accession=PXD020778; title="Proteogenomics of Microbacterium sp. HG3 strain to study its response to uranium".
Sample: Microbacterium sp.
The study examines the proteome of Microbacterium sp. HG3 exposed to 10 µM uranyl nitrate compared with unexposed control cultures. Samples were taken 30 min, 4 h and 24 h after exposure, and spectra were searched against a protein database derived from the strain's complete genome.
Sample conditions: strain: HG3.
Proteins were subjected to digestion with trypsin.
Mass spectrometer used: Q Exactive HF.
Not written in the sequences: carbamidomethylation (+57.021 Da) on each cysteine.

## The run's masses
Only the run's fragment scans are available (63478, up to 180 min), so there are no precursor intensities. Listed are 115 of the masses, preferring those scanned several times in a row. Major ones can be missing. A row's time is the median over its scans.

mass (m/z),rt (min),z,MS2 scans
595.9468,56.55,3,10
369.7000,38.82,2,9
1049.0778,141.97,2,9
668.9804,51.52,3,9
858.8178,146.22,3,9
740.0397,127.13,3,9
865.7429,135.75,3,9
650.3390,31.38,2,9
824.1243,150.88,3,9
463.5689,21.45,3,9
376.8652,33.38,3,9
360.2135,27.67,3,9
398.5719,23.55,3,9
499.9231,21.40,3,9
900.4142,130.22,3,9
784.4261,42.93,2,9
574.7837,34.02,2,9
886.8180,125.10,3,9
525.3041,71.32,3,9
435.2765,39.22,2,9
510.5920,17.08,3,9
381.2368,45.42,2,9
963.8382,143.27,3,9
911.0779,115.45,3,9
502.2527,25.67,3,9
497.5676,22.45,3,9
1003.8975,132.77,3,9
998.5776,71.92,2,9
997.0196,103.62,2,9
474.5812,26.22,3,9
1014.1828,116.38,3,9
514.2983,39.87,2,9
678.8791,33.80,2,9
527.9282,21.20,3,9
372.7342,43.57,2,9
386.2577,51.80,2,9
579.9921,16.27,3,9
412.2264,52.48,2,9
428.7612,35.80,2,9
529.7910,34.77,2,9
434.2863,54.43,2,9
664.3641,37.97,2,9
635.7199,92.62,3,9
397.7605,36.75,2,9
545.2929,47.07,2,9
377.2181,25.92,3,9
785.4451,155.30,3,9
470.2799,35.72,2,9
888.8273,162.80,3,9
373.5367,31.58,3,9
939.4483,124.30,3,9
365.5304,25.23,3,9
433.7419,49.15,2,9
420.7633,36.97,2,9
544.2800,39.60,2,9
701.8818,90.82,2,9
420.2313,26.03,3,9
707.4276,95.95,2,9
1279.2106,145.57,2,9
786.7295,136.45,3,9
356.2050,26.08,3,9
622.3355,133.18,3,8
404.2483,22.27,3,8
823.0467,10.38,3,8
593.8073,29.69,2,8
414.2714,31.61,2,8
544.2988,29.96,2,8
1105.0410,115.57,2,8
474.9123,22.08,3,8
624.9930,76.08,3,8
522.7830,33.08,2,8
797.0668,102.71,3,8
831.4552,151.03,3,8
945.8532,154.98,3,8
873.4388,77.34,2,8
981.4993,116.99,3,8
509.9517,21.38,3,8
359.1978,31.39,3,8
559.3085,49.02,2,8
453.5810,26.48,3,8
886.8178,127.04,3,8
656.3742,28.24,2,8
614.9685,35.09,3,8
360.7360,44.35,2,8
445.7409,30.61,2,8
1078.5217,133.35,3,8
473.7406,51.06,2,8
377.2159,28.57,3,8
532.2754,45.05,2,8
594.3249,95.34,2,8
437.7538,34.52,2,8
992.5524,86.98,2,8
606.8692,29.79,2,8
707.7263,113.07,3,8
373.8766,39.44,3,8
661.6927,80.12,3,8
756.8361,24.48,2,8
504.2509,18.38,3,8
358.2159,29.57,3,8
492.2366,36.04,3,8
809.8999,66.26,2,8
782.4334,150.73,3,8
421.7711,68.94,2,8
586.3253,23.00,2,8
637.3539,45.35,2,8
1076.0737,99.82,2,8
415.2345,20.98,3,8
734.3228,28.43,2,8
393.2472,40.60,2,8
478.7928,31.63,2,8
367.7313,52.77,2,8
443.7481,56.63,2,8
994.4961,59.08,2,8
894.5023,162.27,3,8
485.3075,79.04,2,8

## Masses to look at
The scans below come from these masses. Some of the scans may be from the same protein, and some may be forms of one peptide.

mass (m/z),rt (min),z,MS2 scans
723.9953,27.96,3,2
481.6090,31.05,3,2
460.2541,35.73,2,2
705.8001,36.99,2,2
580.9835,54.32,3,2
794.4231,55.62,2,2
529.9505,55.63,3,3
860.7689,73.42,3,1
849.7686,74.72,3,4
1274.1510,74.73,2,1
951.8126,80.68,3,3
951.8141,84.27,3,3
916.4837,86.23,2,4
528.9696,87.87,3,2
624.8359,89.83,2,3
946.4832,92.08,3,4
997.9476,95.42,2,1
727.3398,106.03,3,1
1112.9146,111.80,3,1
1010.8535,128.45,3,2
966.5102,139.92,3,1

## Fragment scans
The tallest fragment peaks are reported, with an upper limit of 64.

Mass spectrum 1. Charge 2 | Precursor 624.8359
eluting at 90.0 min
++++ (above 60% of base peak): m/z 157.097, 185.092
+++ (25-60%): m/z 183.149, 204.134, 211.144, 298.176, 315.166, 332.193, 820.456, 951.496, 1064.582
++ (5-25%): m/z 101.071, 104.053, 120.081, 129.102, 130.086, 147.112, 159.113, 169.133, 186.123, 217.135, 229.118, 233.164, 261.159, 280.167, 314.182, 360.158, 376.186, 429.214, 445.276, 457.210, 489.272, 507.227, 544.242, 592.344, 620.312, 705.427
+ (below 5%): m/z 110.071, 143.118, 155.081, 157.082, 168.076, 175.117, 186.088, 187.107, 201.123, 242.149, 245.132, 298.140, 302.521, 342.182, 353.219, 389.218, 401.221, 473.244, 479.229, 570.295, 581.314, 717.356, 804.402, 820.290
Peak labels: 101.071 is imm Q | 104.053 is imm M | 120.081 is imm F | 129.102 is y1-H2O | 130.086 is y1-NH3 | 147.112 is y1 | 157.097 is a2 | 183.149 is PL-CO internal | 185.092 is b2 | 186.088 is QG internal | 186.123 is y2-H2O | 187.107 is y2-NH3 | 201.123 is DI-CO internal | 204.134 is y2 | 211.144 is PL internal | 217.135 is LM-CO internal | 229.118 is DI internal | 233.164 is IF-CO internal | 242.149 is IQ internal | 245.132 is LM internal | 261.159 is IF internal | 280.167 is b3-H2O | 298.176 is b3 | 314.182 is y3-H2O | 315.166 is y3-NH3 | 332.193 is y3 | 342.182 is PLM internal | 353.219 is y6²⁺ | 360.158 is LMD internal | 376.186 is DIF internal | 389.218 is FIQ internal | 401.221 is a4 | 429.214 is b4 | 445.276 is y4 | 457.210 is PLMD internal | 473.244 is LMDI internal | 489.272 is DIFI internal | 507.227 is MDIF internal | 544.242 is b5 | 570.295 is PLMDI internal | 581.314 is y10²⁺ | 592.344 is y5 | 705.427 is y6 | 804.402 is b7 | 820.456 is y7 | 951.496 is y8 | 1064.582 is y9
Interpretation: SPLMDIFIQGK
Reliability: secure, 99%
Other candidates: nothing close
From: Solute-binding protein (MLI01_00560, A0A4Y4B0A1, Microbacterium maritypicum)

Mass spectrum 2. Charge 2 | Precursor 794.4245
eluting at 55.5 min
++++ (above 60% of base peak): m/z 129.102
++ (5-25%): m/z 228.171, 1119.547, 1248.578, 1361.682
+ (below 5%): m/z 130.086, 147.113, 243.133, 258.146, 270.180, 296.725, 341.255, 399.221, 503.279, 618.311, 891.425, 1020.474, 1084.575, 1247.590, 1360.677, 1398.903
Peak labels: 129.102 is y1-H2O | 130.086 is y1-NH3 | 147.113 is y1 | 228.171 is b2 | 258.146 is y2-H2O | 341.255 is b3 | 503.279 is y4 | 618.311 is y5 | 891.425 is y7 | 1247.590 is y10 | 1360.677 is y11
Interpretation: VKLEVQSWDNLEK
Reliability: secure, 99%
Other candidates: nothing close
From: Solute-binding protein (MLI01_00560, A0A4Y4B0A1, Microbacterium maritypicum)

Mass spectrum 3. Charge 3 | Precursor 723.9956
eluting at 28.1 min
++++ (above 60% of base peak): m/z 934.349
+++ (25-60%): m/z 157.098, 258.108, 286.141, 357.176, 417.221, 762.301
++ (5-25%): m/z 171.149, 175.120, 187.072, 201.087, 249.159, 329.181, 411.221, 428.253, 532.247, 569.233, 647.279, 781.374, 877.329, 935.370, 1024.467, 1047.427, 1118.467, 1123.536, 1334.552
Peak labels: 157.098 is b2 | 175.120 is y1 | 187.072 is GE internal | 201.087 is EA internal | 258.108 is GEA internal | 286.141 is b3 | 329.181 is a4 | 357.176 is b4 | 417.221 is y3 | 532.247 is y4 | 647.279 is y5 | 762.301 is y6 | 877.329 is y7 | 934.349 is y8 | 1047.427 is y9 | 1118.467 is y10 | 1123.536 is b12 | 1334.552 is y12
Interpretation: VGEAVVSGHTDAIGDDDDNQR
Reliability: secure, 99%
Other candidates: nothing close

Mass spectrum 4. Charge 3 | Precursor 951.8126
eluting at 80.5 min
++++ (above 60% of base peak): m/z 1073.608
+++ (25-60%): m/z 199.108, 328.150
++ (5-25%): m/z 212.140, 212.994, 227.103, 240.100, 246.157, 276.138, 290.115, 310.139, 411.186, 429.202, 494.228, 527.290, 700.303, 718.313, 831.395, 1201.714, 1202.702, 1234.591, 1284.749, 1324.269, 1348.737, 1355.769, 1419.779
Peak labels: 199.108 is b2 | 227.103 is PE internal | 246.157 is y2 | 276.138 is M[+15.9949]K internal | 290.115 is TGM internal | 310.139 is b3-H2O | 328.150 is b3 | 411.186 is b4-H2O | 429.202 is b4 | 700.303 is b7-H2O | 718.313 is b7 | 831.395 is b8 | 1073.608 is y10 | 1201.714 is y11 | 1284.749 is y12-CH4SO | 1348.737 is y12 | 1419.779 is y13
Interpretation: TPETTGMIGAEQFAAM[+15.9949]KPTAFVVNVAR
Reliability: probable, 90%
Other candidates: nothing close

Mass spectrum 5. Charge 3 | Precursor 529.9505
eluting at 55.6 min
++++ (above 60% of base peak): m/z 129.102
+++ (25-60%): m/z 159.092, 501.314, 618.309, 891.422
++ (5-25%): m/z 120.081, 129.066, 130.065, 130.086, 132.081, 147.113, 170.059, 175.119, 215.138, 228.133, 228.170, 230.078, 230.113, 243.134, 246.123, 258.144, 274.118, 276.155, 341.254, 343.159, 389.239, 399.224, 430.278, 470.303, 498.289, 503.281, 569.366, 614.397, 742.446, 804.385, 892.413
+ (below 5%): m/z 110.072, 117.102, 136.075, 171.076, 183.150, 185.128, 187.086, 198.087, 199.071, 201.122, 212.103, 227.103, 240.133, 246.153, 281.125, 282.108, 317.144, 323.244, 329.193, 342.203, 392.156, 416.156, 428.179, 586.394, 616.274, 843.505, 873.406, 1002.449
The same neutral mass as scan 2, in a different charge state and at about the same time. The peaks in common include scan 2's b2, b3, y1, y4, y5 and y7.
Peak labels: 129.102 is y1-H2O | 130.086 is y1-NH3 | 147.113 is y1 | 159.092 is imm W | 228.170 is b2 | 258.144 is y2-H2O | 276.155 is y2 | 323.244 is b3-H2O | 341.254 is b3 | 342.203 is LEV internal | 343.159 is DNL internal | 389.239 is y3 | 416.156 is WDN internal | 503.281 is y4 | 569.366 is b5 | 618.309 is y5 | 804.385 is y6 | 873.406 is y7-H2O | 891.422 is y7 | 1002.449 is y8-NH3
Interpretation: VKLEVQSWDNLEK
Reliability: secure, 99%
Other candidates: nothing close
From: Solute-binding protein (MLI01_00560, A0A4Y4B0A1, Microbacterium maritypicum)

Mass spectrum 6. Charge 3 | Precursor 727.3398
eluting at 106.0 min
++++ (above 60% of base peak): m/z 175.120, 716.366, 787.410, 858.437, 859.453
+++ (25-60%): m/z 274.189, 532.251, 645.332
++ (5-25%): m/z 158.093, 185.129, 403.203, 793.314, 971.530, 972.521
Peak labels: 158.093 is y1-NH3 | 175.120 is y1 | 185.129 is LA internal | 403.203 is y4 | 532.251 is y5 | 645.332 is y6 | 716.366 is y7 | 787.410 is y8 | 793.314 is b8 | 858.437 is y9 | 971.530 is y10
Interpretation: EHDDPGAAVDAMLAAALENGGR
Reliability: probable, 90%
Other candidates: nothing close

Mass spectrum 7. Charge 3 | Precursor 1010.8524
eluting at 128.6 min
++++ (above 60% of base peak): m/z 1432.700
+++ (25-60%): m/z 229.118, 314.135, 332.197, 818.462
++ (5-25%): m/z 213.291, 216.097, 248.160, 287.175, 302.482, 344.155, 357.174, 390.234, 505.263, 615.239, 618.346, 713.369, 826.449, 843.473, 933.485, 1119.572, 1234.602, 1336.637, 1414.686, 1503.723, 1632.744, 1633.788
Peak labels: 216.097 is SQ internal | 229.118 is VE internal | 248.160 is y2 | 314.135 is PTD internal | 332.197 is b3 | 344.155 is SQAG internal | 390.234 is y4 | 505.263 is y5 | 615.239 is PTDWD internal | 618.346 is y6 | 713.369 is b7-NH3 | 818.462 is y8 | 826.449 is b8-NH3 | 843.473 is b8 | 933.485 is y9 | 1119.572 is y10 | 1234.602 is y11 | 1414.686 is y13-H2O | 1432.700 is y13 | 1503.723 is y14
Interpretation: ALFVNNALLSQAGVEAPTDWDSLLDAATK
Reliability: probable, 90%
Other candidates: nothing close
From: Solute-binding protein (MLI01_00560, A0A4Y4B0A1, Microbacterium maritypicum)

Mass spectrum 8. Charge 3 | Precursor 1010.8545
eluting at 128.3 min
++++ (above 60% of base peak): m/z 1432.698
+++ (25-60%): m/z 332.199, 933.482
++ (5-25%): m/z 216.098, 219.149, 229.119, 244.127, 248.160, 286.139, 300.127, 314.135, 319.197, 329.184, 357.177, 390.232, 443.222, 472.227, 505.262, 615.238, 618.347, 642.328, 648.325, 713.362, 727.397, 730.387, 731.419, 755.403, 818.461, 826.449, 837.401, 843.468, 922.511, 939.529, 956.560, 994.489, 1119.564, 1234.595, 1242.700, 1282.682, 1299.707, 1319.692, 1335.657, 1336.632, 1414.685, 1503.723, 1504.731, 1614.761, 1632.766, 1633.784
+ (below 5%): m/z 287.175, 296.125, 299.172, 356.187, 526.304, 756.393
The same precursor as scan 7 and at about the same time. Shared peaks include scan 7's y5, y6, y8, y9, y10, y11, y13 and y14.
Peak labels: 216.098 is SQ internal | 229.119 is VE internal | 244.127 is y5-H2O²⁺ | 248.160 is y2 | 286.139 is GVE internal | 296.125 is PTD-H2O internal | 299.172 is NAL internal | 300.127 is NNA internal | 314.135 is PTD internal | 319.197 is y3 | 329.184 is LSQ internal | 332.199 is b3 | 357.177 is AGVE internal | 390.232 is y4 | 505.262 is y5 | 615.238 is PTDWD internal | 618.347 is y6 | 642.328 is b6-NH3 | 713.362 is b7-NH3 | 730.387 is b7 | 731.419 is y7 | 818.461 is y8 | 826.449 is b8-NH3 | 843.468 is b8 | 933.482 is y9 | 939.529 is b9-NH3 | 956.560 is b9 | 994.489 is y19²⁺ | 1119.564 is y10 | 1234.595 is y11 | 1242.700 is b12 | 1282.682 is b13-NH3 | 1299.707 is b13 | 1335.657 is y12 | 1414.685 is y13-H2O | 1432.698 is y13 | 1503.723 is y14 | 1504.731 is y14 isotope | 1614.761 is y15-H2O | 1632.766 is y15
Interpretation: ALFVNNALLSQAGVEAPTDWDSLLDAATK
Reliability: secure, 99%
Other candidates: nothing close
From: Solute-binding protein (MLI01_00560, A0A4Y4B0A1, Microbacterium maritypicum)

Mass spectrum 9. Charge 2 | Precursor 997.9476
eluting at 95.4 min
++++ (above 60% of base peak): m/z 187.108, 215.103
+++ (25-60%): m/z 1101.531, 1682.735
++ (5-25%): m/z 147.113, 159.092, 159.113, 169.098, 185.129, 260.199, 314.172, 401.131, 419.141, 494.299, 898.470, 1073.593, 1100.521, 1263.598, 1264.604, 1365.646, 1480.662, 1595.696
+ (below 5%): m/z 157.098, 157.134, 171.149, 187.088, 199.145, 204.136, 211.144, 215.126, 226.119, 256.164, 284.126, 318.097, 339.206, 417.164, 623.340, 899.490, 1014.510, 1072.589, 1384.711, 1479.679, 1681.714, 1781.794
Peak labels: 147.113 is y1 | 171.149 is VV-CO internal | 187.108 is a2 | 199.145 is VV internal | 215.103 is b2 | 260.199 is y2 | 314.172 is b3 | 318.097 is SDD internal | 417.164 is VSDD internal | 419.141 is SDDT internal | 494.299 is y4 | 623.340 is y5 | 898.470 is y7 | 1100.521 is y9 | 1263.598 is y10 | 1479.679 is y12 | 1681.714 is y14
Interpretation: DVVSDDTYSDFQESFLK
Reliability: secure, 99%
Other candidates: nothing close
From: Solute-binding protein (MLI01_00560, A0A4Y4B0A1, Microbacterium maritypicum)

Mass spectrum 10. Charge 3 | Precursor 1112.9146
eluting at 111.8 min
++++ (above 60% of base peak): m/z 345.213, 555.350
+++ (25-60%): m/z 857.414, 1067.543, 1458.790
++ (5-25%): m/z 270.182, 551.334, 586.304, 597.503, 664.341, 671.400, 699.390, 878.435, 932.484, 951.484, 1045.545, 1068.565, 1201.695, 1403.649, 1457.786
Peak labels: 270.182 is VGL internal | 345.213 is y3 | 555.350 is y5 | 586.304 is b6 | 699.390 is b7 | 1457.786 is y13 | 1458.790 is y13 isotope
Interpretation: IGMQVGLPPTVGQIEENNPDLDYSIVPIPTK via the M+2 peak
Reliability: uncertain, 45%
Other candidates: IGMQVGLPPTVGQIEEN[+0.9840]NPDLDYSIVPIPTK via the M+1 peak - outside chance, 5%; IGMQVGLPPTVGQIEENN[+0.9840]PDLDYSIVPIPTK via the M+1 peak - outside chance, 5%
From: Solute-binding protein (MLI01_00560, A0A4Y4B0A1, Microbacterium maritypicum), if the peptide is right

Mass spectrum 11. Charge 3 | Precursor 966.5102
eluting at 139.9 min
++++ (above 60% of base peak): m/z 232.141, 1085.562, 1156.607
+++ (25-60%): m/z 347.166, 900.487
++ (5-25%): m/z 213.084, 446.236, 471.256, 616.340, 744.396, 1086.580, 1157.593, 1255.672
Peak labels: 232.141 is y2 | 347.166 is y3 | 446.236 is y4 | 471.256 is b5 | 616.340 is y6 | 744.396 is y7 | 900.487 is y9 | 1085.562 is y11 | 1156.607 is y12 | 1255.672 is y13
Interpretation: AITNAASGPLAAVESFAAVAGQGVQGIVDGR
Reliability: probable, 90%
Other candidates: nothing close

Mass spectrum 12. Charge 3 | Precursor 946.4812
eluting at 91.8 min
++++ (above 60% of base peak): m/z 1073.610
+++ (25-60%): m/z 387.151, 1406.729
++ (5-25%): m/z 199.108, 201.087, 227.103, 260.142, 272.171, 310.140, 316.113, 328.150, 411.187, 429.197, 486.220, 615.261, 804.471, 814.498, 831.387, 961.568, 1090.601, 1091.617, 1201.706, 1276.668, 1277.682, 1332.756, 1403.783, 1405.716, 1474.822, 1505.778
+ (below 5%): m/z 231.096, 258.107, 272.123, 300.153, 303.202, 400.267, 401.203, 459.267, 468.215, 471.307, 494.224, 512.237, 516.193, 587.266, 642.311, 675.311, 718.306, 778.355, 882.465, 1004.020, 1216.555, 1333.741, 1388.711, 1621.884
Relative to scan 4, the neutral mass is about 15.99 Da lighter. Shared peaks include scan 4's b2, b3, b4, b7, b8, y10 and y11. Shifted by that mass: scan 4's y12 to 1332.756, y13 to 1403.783.
Peak labels: 199.108 is b2 | 201.087 is AE internal | 227.103 is PE internal | 231.096 is ET internal | 258.107 is EQ internal | 260.142 is MK internal | 300.153 is a3 | 310.140 is b3-H2O | 328.150 is b3 | 401.203 is a4 | 411.187 is b4-H2O | 429.197 is b4 | 459.267 is y4 | 486.220 is PETTG internal | 512.237 is b5-H2O | 587.266 is b6 | 718.306 is b7 | 804.471 is y7 | 831.387 is b8 | 1004.020 is y19²⁺ | 1073.610 is y10 | 1201.706 is y11 | 1216.555 is b12 | 1332.756 is y12 | 1403.783 is y13 | 1474.822 is y14 | 1621.884 is y15
Interpretation: TPETTGMIGAEQFAAMKPTAFVVNVAR
Reliability: secure, 99%
Other candidates: nothing close

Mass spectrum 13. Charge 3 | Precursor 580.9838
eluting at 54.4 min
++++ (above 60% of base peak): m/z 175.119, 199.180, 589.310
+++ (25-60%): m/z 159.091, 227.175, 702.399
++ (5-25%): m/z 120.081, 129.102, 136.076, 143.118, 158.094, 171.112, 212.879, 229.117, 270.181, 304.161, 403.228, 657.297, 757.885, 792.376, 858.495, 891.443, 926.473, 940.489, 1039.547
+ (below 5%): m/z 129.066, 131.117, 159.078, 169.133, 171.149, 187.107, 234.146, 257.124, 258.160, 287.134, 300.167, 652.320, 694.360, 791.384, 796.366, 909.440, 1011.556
Peak labels: 158.094 is y1-NH3 | 159.091 is imm W | 175.119 is y1 | 199.180 is a2 | 227.175 is b2 | 229.117 is VE internal | 257.124 is QQ internal | 270.181 is GVI internal | 287.134 is y2-NH3 | 304.161 is y2 | 403.228 is y3 | 589.310 is y4 | 702.399 is y5 | 757.885 is y12²⁺ | 858.495 is y7 | 940.489 is b8 | 1011.556 is a9 | 1039.547 is b9
Interpretation: LLQQERDGVIWVER
Reliability: secure, 99%
Other candidates: nothing close

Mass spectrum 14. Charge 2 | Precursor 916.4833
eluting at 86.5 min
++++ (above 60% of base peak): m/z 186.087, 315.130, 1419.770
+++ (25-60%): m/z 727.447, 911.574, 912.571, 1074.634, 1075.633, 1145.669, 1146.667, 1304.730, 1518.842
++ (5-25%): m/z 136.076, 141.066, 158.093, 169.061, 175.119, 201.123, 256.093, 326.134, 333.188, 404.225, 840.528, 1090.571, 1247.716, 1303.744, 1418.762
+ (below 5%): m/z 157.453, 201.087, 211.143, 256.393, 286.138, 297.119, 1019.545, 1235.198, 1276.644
Peak labels: 136.076 is imm Y | 158.093 is a2 | 169.061 is b2-NH3 | 175.119 is y1 | 186.087 is b2 | 201.087 is AE internal | 211.143 is LP internal | 297.119 is b3-H2O | 315.130 is b3 | 333.188 is y3 | 404.225 is y4 | 727.447 is y7 | 840.528 is y8 | 911.574 is y9 | 1074.634 is y10 | 1145.669 is y11 | 1303.744 is y13 | 1418.762 is y14
Interpretation: NAEVDGTAYALPLIASAR
Reliability: secure, 99%
Other candidates: nothing close
From: Solute-binding protein (MLI01_00560, A0A4Y4B0A1, Microbacterium maritypicum)

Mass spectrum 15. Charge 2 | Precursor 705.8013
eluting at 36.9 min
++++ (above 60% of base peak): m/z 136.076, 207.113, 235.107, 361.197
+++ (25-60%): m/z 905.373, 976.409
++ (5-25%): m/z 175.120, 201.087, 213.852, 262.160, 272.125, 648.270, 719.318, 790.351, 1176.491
Peak labels: 136.076 is imm Y | 175.120 is y1 | 201.087 is AE internal | 207.113 is a2 | 235.107 is b2 | 272.125 is AAE internal | 361.197 is y2 | 648.270 is y5 | 719.318 is y6 | 790.351 is y7 | 905.373 is y8 | 976.409 is y9 | 1176.491 is y11
Interpretation: YAAEADAAGDDWR
Reliability: secure, 99%
Other candidates: nothing close

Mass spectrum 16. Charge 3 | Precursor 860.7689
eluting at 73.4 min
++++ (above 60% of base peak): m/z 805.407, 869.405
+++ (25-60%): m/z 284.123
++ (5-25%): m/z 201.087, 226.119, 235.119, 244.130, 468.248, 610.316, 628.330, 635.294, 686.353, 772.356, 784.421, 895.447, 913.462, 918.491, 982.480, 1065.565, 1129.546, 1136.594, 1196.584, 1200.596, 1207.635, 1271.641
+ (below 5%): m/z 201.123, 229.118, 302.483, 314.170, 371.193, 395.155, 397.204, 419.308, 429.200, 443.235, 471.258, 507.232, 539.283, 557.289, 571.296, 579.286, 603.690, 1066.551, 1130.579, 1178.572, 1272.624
Peak labels: 201.087 is b2 | 201.123 is LD-CO internal | 229.118 is LD internal | 235.119 is PH internal | 244.130 is DK internal | 284.123 is PAD internal | 314.170 is b3 | 371.193 is ADIA internal | 429.200 is b4 | 443.235 is y4-CH4SO | 468.248 is PADIA internal | 507.232 is y4 | 539.283 is b5-H2O | 557.289 is b5 | 571.296 is y5-CH4SO | 610.316 is b6-H2O | 628.330 is b6 | 635.294 is y5 | 772.356 is y6 | 784.421 is b8 | 805.407 is y7-CH4SO | 869.405 is y7 | 895.447 is b9-H2O | 913.462 is b9 | 918.491 is y8-CH4SO | 982.480 is y8 | 1065.565 is y9-CH4SO | 1129.546 is y9 | 1136.594 is y10-CH4SO | 1178.572 is b12-H2O | 1196.584 is b12 | 1200.596 is y10 | 1207.635 is y11-CH4SO | 1271.641 is y11
Interpretation: EALDKAGVEPADIAAFIPHQANM[+15.9949]R
Reliability: secure, 99%
Other candidates: nothing close

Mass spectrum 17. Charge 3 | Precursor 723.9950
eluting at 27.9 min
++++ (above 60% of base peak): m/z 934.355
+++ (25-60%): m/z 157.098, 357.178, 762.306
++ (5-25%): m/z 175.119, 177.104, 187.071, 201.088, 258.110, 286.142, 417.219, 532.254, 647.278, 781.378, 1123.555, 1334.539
Same precursor as scan 3 and at about the same time. Shared peaks include that scan's b12, y1, y3, y4, y5, y6, y8 and y12.
Peak labels: 157.098 is b2 | 175.119 is y1 | 187.071 is GE internal | 201.088 is EA internal | 258.110 is y4-NH3²⁺ | 286.142 is b3 | 357.178 is b4 | 417.219 is y3 | 532.254 is y4 | 647.278 is y5 | 762.306 is y6 | 934.355 is y8 | 1123.555 is b12 | 1334.539 is y12
Interpretation: VGEAVVSGHTDAIGDDDDNQR
Reliability: secure, 99%
Other candidates: nothing close

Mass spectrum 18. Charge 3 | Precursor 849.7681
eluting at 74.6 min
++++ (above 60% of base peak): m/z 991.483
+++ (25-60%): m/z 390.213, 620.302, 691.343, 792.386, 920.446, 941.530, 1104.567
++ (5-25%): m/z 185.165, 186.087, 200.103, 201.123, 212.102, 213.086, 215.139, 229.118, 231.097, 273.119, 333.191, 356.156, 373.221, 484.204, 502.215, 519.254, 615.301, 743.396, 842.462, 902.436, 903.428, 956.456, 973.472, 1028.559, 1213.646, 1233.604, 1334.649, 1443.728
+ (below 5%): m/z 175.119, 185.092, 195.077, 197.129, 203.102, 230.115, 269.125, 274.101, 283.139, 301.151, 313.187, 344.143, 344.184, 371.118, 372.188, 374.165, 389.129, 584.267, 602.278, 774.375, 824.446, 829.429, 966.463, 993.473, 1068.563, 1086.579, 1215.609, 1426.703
Peak labels: 186.087 is GQ internal | 197.129 is TL-H2O internal | 200.103 is AQ internal | 201.123 is a2 | 203.102 is TE-CO internal | 212.102 is QT-H2O internal | 213.086 is TE-H2O internal | 215.139 is TL internal | 229.118 is b2 | 230.115 is QT internal | 231.097 is TE internal | 273.119 is SGQ internal | 274.101 is DGT internal | 283.139 is AQT-H2O internal | 301.151 is AQT internal | 313.187 is IAQ internal | 333.191 is y2 | 344.143 is b3 | 344.184 is TEI internal | 372.188 is VSGQ internal | 374.165 is SGQT internal | 389.129 is DDGT internal | 390.213 is y3 | 484.204 is b5-H2O | 502.215 is b5 | 519.254 is y4 | 615.301 is b6 | 620.302 is y5 | 691.343 is y6 | 743.396 is b7 | 774.375 is y7-H2O | 792.386 is y7 | 824.446 is b8-H2O | 842.462 is b8 | 902.436 is y8-H2O | 903.428 is y8-NH3 | 920.446 is y8 | 941.530 is b9 | 973.472 is y9-H2O | 991.483 is y9 | 1028.559 is b10 | 1068.563 is b11-NH3 | 1104.567 is y10 | 1213.646 is b12 | 1215.609 is y11-H2O | 1233.604 is y11 | 1334.649 is y12 | 1426.703 is b14-NH3 | 1443.728 is b14
Interpretation: IDDGTLKVVSGQTEIAQTATEGWK
Reliability: secure, 99%
Other candidates: nothing close

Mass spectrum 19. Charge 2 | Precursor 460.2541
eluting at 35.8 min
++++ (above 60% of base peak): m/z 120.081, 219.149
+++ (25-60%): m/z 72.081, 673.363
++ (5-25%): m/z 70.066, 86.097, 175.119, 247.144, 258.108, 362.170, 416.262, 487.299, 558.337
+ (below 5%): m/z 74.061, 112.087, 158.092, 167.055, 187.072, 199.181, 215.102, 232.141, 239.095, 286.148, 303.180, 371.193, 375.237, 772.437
Peak labels: 72.081 is imm V | 86.097 is imm L/I | 112.087 is imm R-NH3 | 120.081 is imm F | 158.092 is y1-NH3 | 175.119 is y1 | 187.072 is DA internal | 215.102 is VD internal | 219.149 is a2 | 232.141 is y2 | 247.144 is b2 | 258.108 is DAA internal | 286.148 is y3-NH3 | 303.180 is y3 | 362.170 is b3 | 371.193 is DAAL internal | 416.262 is y4 | 487.299 is y5 | 558.337 is y6 | 673.363 is y7 | 772.437 is y8
Interpretation: FVDAALAGR
Reliability: secure, 99%
Other candidates: nothing close

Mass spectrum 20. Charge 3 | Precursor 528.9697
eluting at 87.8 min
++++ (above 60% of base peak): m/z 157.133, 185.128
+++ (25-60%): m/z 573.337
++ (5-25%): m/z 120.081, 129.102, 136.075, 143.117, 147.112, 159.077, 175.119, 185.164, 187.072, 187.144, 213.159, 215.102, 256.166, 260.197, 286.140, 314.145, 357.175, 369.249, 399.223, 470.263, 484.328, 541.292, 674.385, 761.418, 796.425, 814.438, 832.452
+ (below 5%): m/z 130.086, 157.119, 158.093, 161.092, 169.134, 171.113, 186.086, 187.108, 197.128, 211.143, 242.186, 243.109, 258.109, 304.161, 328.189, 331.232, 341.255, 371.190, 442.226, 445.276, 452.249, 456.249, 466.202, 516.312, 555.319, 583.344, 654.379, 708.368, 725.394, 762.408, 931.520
Peak labels: 129.102 is y1-H2O | 130.086 is y1-NH3 | 143.117 is AV-CO internal | 147.112 is y1 | 157.133 is a2 | 158.093 is AN-CO internal | 159.077 is AS internal | 171.113 is AV internal | 185.128 is b2 | 185.164 is IV-CO internal | 186.086 is AN internal | 187.072 is DA internal | 187.108 is VD-CO internal | 213.159 is IV internal | 215.102 is VD internal | 242.186 is y2-H2O | 243.109 is GAN internal | 256.166 is b3 | 260.197 is y2 | 286.140 is VDA internal | 314.145 is GANA internal | 328.189 is IVD internal | 331.232 is y3 | 341.255 is a4 | 357.175 is DAVA internal | 369.249 is b4 | 399.223 is AIVD internal | 445.276 is y4 | 516.312 is y5 | 573.337 is y6 | 583.344 is b6 | 654.379 is b7 | 674.385 is y7 | 761.418 is y8 | 814.438 is y9-H2O | 832.452 is y9 | 931.520 is y10
Interpretation: ALAIVDAVASTGANALK
Reliability: secure, 99%
Other candidates: nothing close

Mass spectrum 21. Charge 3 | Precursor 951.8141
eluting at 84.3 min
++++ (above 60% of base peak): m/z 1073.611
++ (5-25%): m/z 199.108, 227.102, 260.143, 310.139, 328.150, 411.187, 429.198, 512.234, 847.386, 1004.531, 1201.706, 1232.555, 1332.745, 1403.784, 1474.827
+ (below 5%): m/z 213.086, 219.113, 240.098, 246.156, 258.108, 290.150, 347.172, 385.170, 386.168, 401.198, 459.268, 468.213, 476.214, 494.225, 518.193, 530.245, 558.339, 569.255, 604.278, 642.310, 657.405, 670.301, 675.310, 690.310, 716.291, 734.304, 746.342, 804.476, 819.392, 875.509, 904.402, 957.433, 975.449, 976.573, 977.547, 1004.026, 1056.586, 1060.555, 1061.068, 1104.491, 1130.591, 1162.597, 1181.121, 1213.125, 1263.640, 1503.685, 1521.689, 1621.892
Same precursor as scan 4, but 4 min later. A modification may sit on another residue here, which would move the fragments between the two sites. Shared peaks include that scan's b2, b3, b4, y2, y10 and y11.
Peak labels: 199.108 is b2 | 219.113 is FA internal | 227.102 is PE internal | 240.098 is EQ-H2O internal | 246.156 is y2 | 258.108 is EQ internal | 260.143 is MK internal | 290.150 is FAA internal | 310.139 is b3-H2O | 328.150 is b3 | 347.172 is QFA internal | 386.168 is GAEQ internal | 411.187 is b4-H2O | 429.198 is b4 | 459.268 is y4 | 476.214 is AEQF internal | 512.234 is b5-H2O | 530.245 is b5 | 558.339 is y5 | 569.255 is b6-H2O | 657.405 is y6 | 670.301 is b7-CH4SO | 716.291 is b7-H2O | 734.304 is b7 | 804.476 is y7 | 819.392 is a8 | 847.386 is b8 | 875.509 is y8 | 904.402 is b9 | 957.433 is b10-H2O | 975.449 is b10 | 1004.026 is y19²⁺ | 1004.531 is y19²⁺ isotope | 1056.586 is y10-NH3 | 1073.611 is y10 | 1104.491 is b11 | 1162.597 is y22²⁺ | 1181.121 is y23-CH4SO²⁺ | 1201.706 is y11 | 1213.125 is y23²⁺ | 1232.555 is b12 | 1263.640 is y24²⁺ | 1332.745 is y12 | 1403.784 is y13 | 1474.827 is y14 | 1503.685 is b15-H2O | 1521.689 is b15 | 1621.892 is y15
Interpretation: TPETTGM[+15.9949]IGAEQFAAMKPTAFVVNVAR
Reliability: secure, 98%
Other candidates: nothing close

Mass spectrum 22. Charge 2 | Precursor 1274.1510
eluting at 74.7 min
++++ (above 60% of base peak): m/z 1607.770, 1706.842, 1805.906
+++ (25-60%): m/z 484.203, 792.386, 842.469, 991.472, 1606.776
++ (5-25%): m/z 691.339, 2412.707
The same neutral mass as scan 18, at another charge and at about the same time. Shared peaks include scan 18's b8, y6, y7 and y9.
Peak labels: 484.203 is b5-H2O | 691.339 is y6 | 792.386 is y7 | 842.469 is b8 | 991.472 is y9 | 1606.776 is y15
Interpretation: IDDGTLKVVSGQTEIAQTATEGWK
Reliability: uncertain, 60%
Other candidates: nothing close

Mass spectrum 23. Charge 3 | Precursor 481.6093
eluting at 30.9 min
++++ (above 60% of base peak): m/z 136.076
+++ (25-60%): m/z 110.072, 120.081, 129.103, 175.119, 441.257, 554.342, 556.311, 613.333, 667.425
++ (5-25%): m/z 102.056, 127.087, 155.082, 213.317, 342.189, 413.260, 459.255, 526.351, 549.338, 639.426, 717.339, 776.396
Peak labels: 127.087 is GP-CO internal | 129.103 is y1-H2O | 136.076 is imm Y | 155.082 is GP internal | 342.189 is b3 | 413.260 is a4 | 441.257 is b4 | 459.255 is y5 | 526.351 is a5 | 554.342 is b5 | 556.311 is y6 | 613.333 is y7 | 667.425 is b6 | 776.396 is y8
Interpretation: RGQVILYGPPGTGK
Reliability: secure, 99%
Other candidates: nothing close
From: AAA family ATPase (NMQ05_01060, A0ACD4B6N2, Microbacterium maritypicum)

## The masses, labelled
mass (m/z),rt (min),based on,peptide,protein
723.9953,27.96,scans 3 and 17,VGEAVVSGHTDAIGDDDDNQR,-
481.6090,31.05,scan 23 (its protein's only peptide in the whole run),RGQVILYGPPGTGK,AAA family ATPase (A0ACD4B6N2) (rests on one peptide)
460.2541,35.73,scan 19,FVDAALAGR,-
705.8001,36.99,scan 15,YAAEADAAGDDWR,-
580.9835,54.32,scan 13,LLQQERDGVIWVER,-
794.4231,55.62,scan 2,VKLEVQSWDNLEK,Solute-binding protein (A0A4Y4B0A1)
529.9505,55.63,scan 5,VKLEVQSWDNLEK,Solute-binding protein (A0A4Y4B0A1)
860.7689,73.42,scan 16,EALDKAGVEPADIAAFIPHQANM[+15.9949]R,-
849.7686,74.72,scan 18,IDDGTLKVVSGQTEIAQTATEGWK,-
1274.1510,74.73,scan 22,IDDGTLKVVSGQTEIAQTATEGWK (uncertain),-
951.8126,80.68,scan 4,TPETTGMIGAEQFAAM[+15.9949]KPTAFVVNVAR,-
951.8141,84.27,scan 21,TPETTGM[+15.9949]IGAEQFAAMKPTAFVVNVAR,-
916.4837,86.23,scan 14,NAEVDGTAYALPLIASAR,Solute-binding protein (A0A4Y4B0A1)
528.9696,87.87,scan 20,ALAIVDAVASTGANALK,-
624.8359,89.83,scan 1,SPLMDIFIQGK,Solute-binding protein (A0A4Y4B0A1)
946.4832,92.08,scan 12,TPETTGMIGAEQFAAMKPTAFVVNVAR,-
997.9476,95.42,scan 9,DVVSDDTYSDFQESFLK,Solute-binding protein (A0A4Y4B0A1)
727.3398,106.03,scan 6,EHDDPGAAVDAMLAAALENGGR,-
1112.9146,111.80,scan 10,IGMQVGLPPTVGQIEENNPDLDYSIVPIPTK via the M+2 peak (only a guess),"Solute-binding protein (A0A4Y4B0A1), if the peptide is right"
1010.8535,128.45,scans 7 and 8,ALFVNNALLSQAGVEAPTDWDSLLDAATK,Solute-binding protein (A0A4Y4B0A1)
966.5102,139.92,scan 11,AITNAASGPLAAVESFAAVAGQGVQGIVDGR,-

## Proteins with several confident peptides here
- Scans 1, 2, 5, 7, 8, 9 and 14: 5 peptides of Solute-binding protein (MLI01_00560, A0A4Y4B0A1, Microbacterium maritypicum). These scans cover residues 72-84, 118-181 and 255-265 of its 414 residues. Scan 10 may belong here too.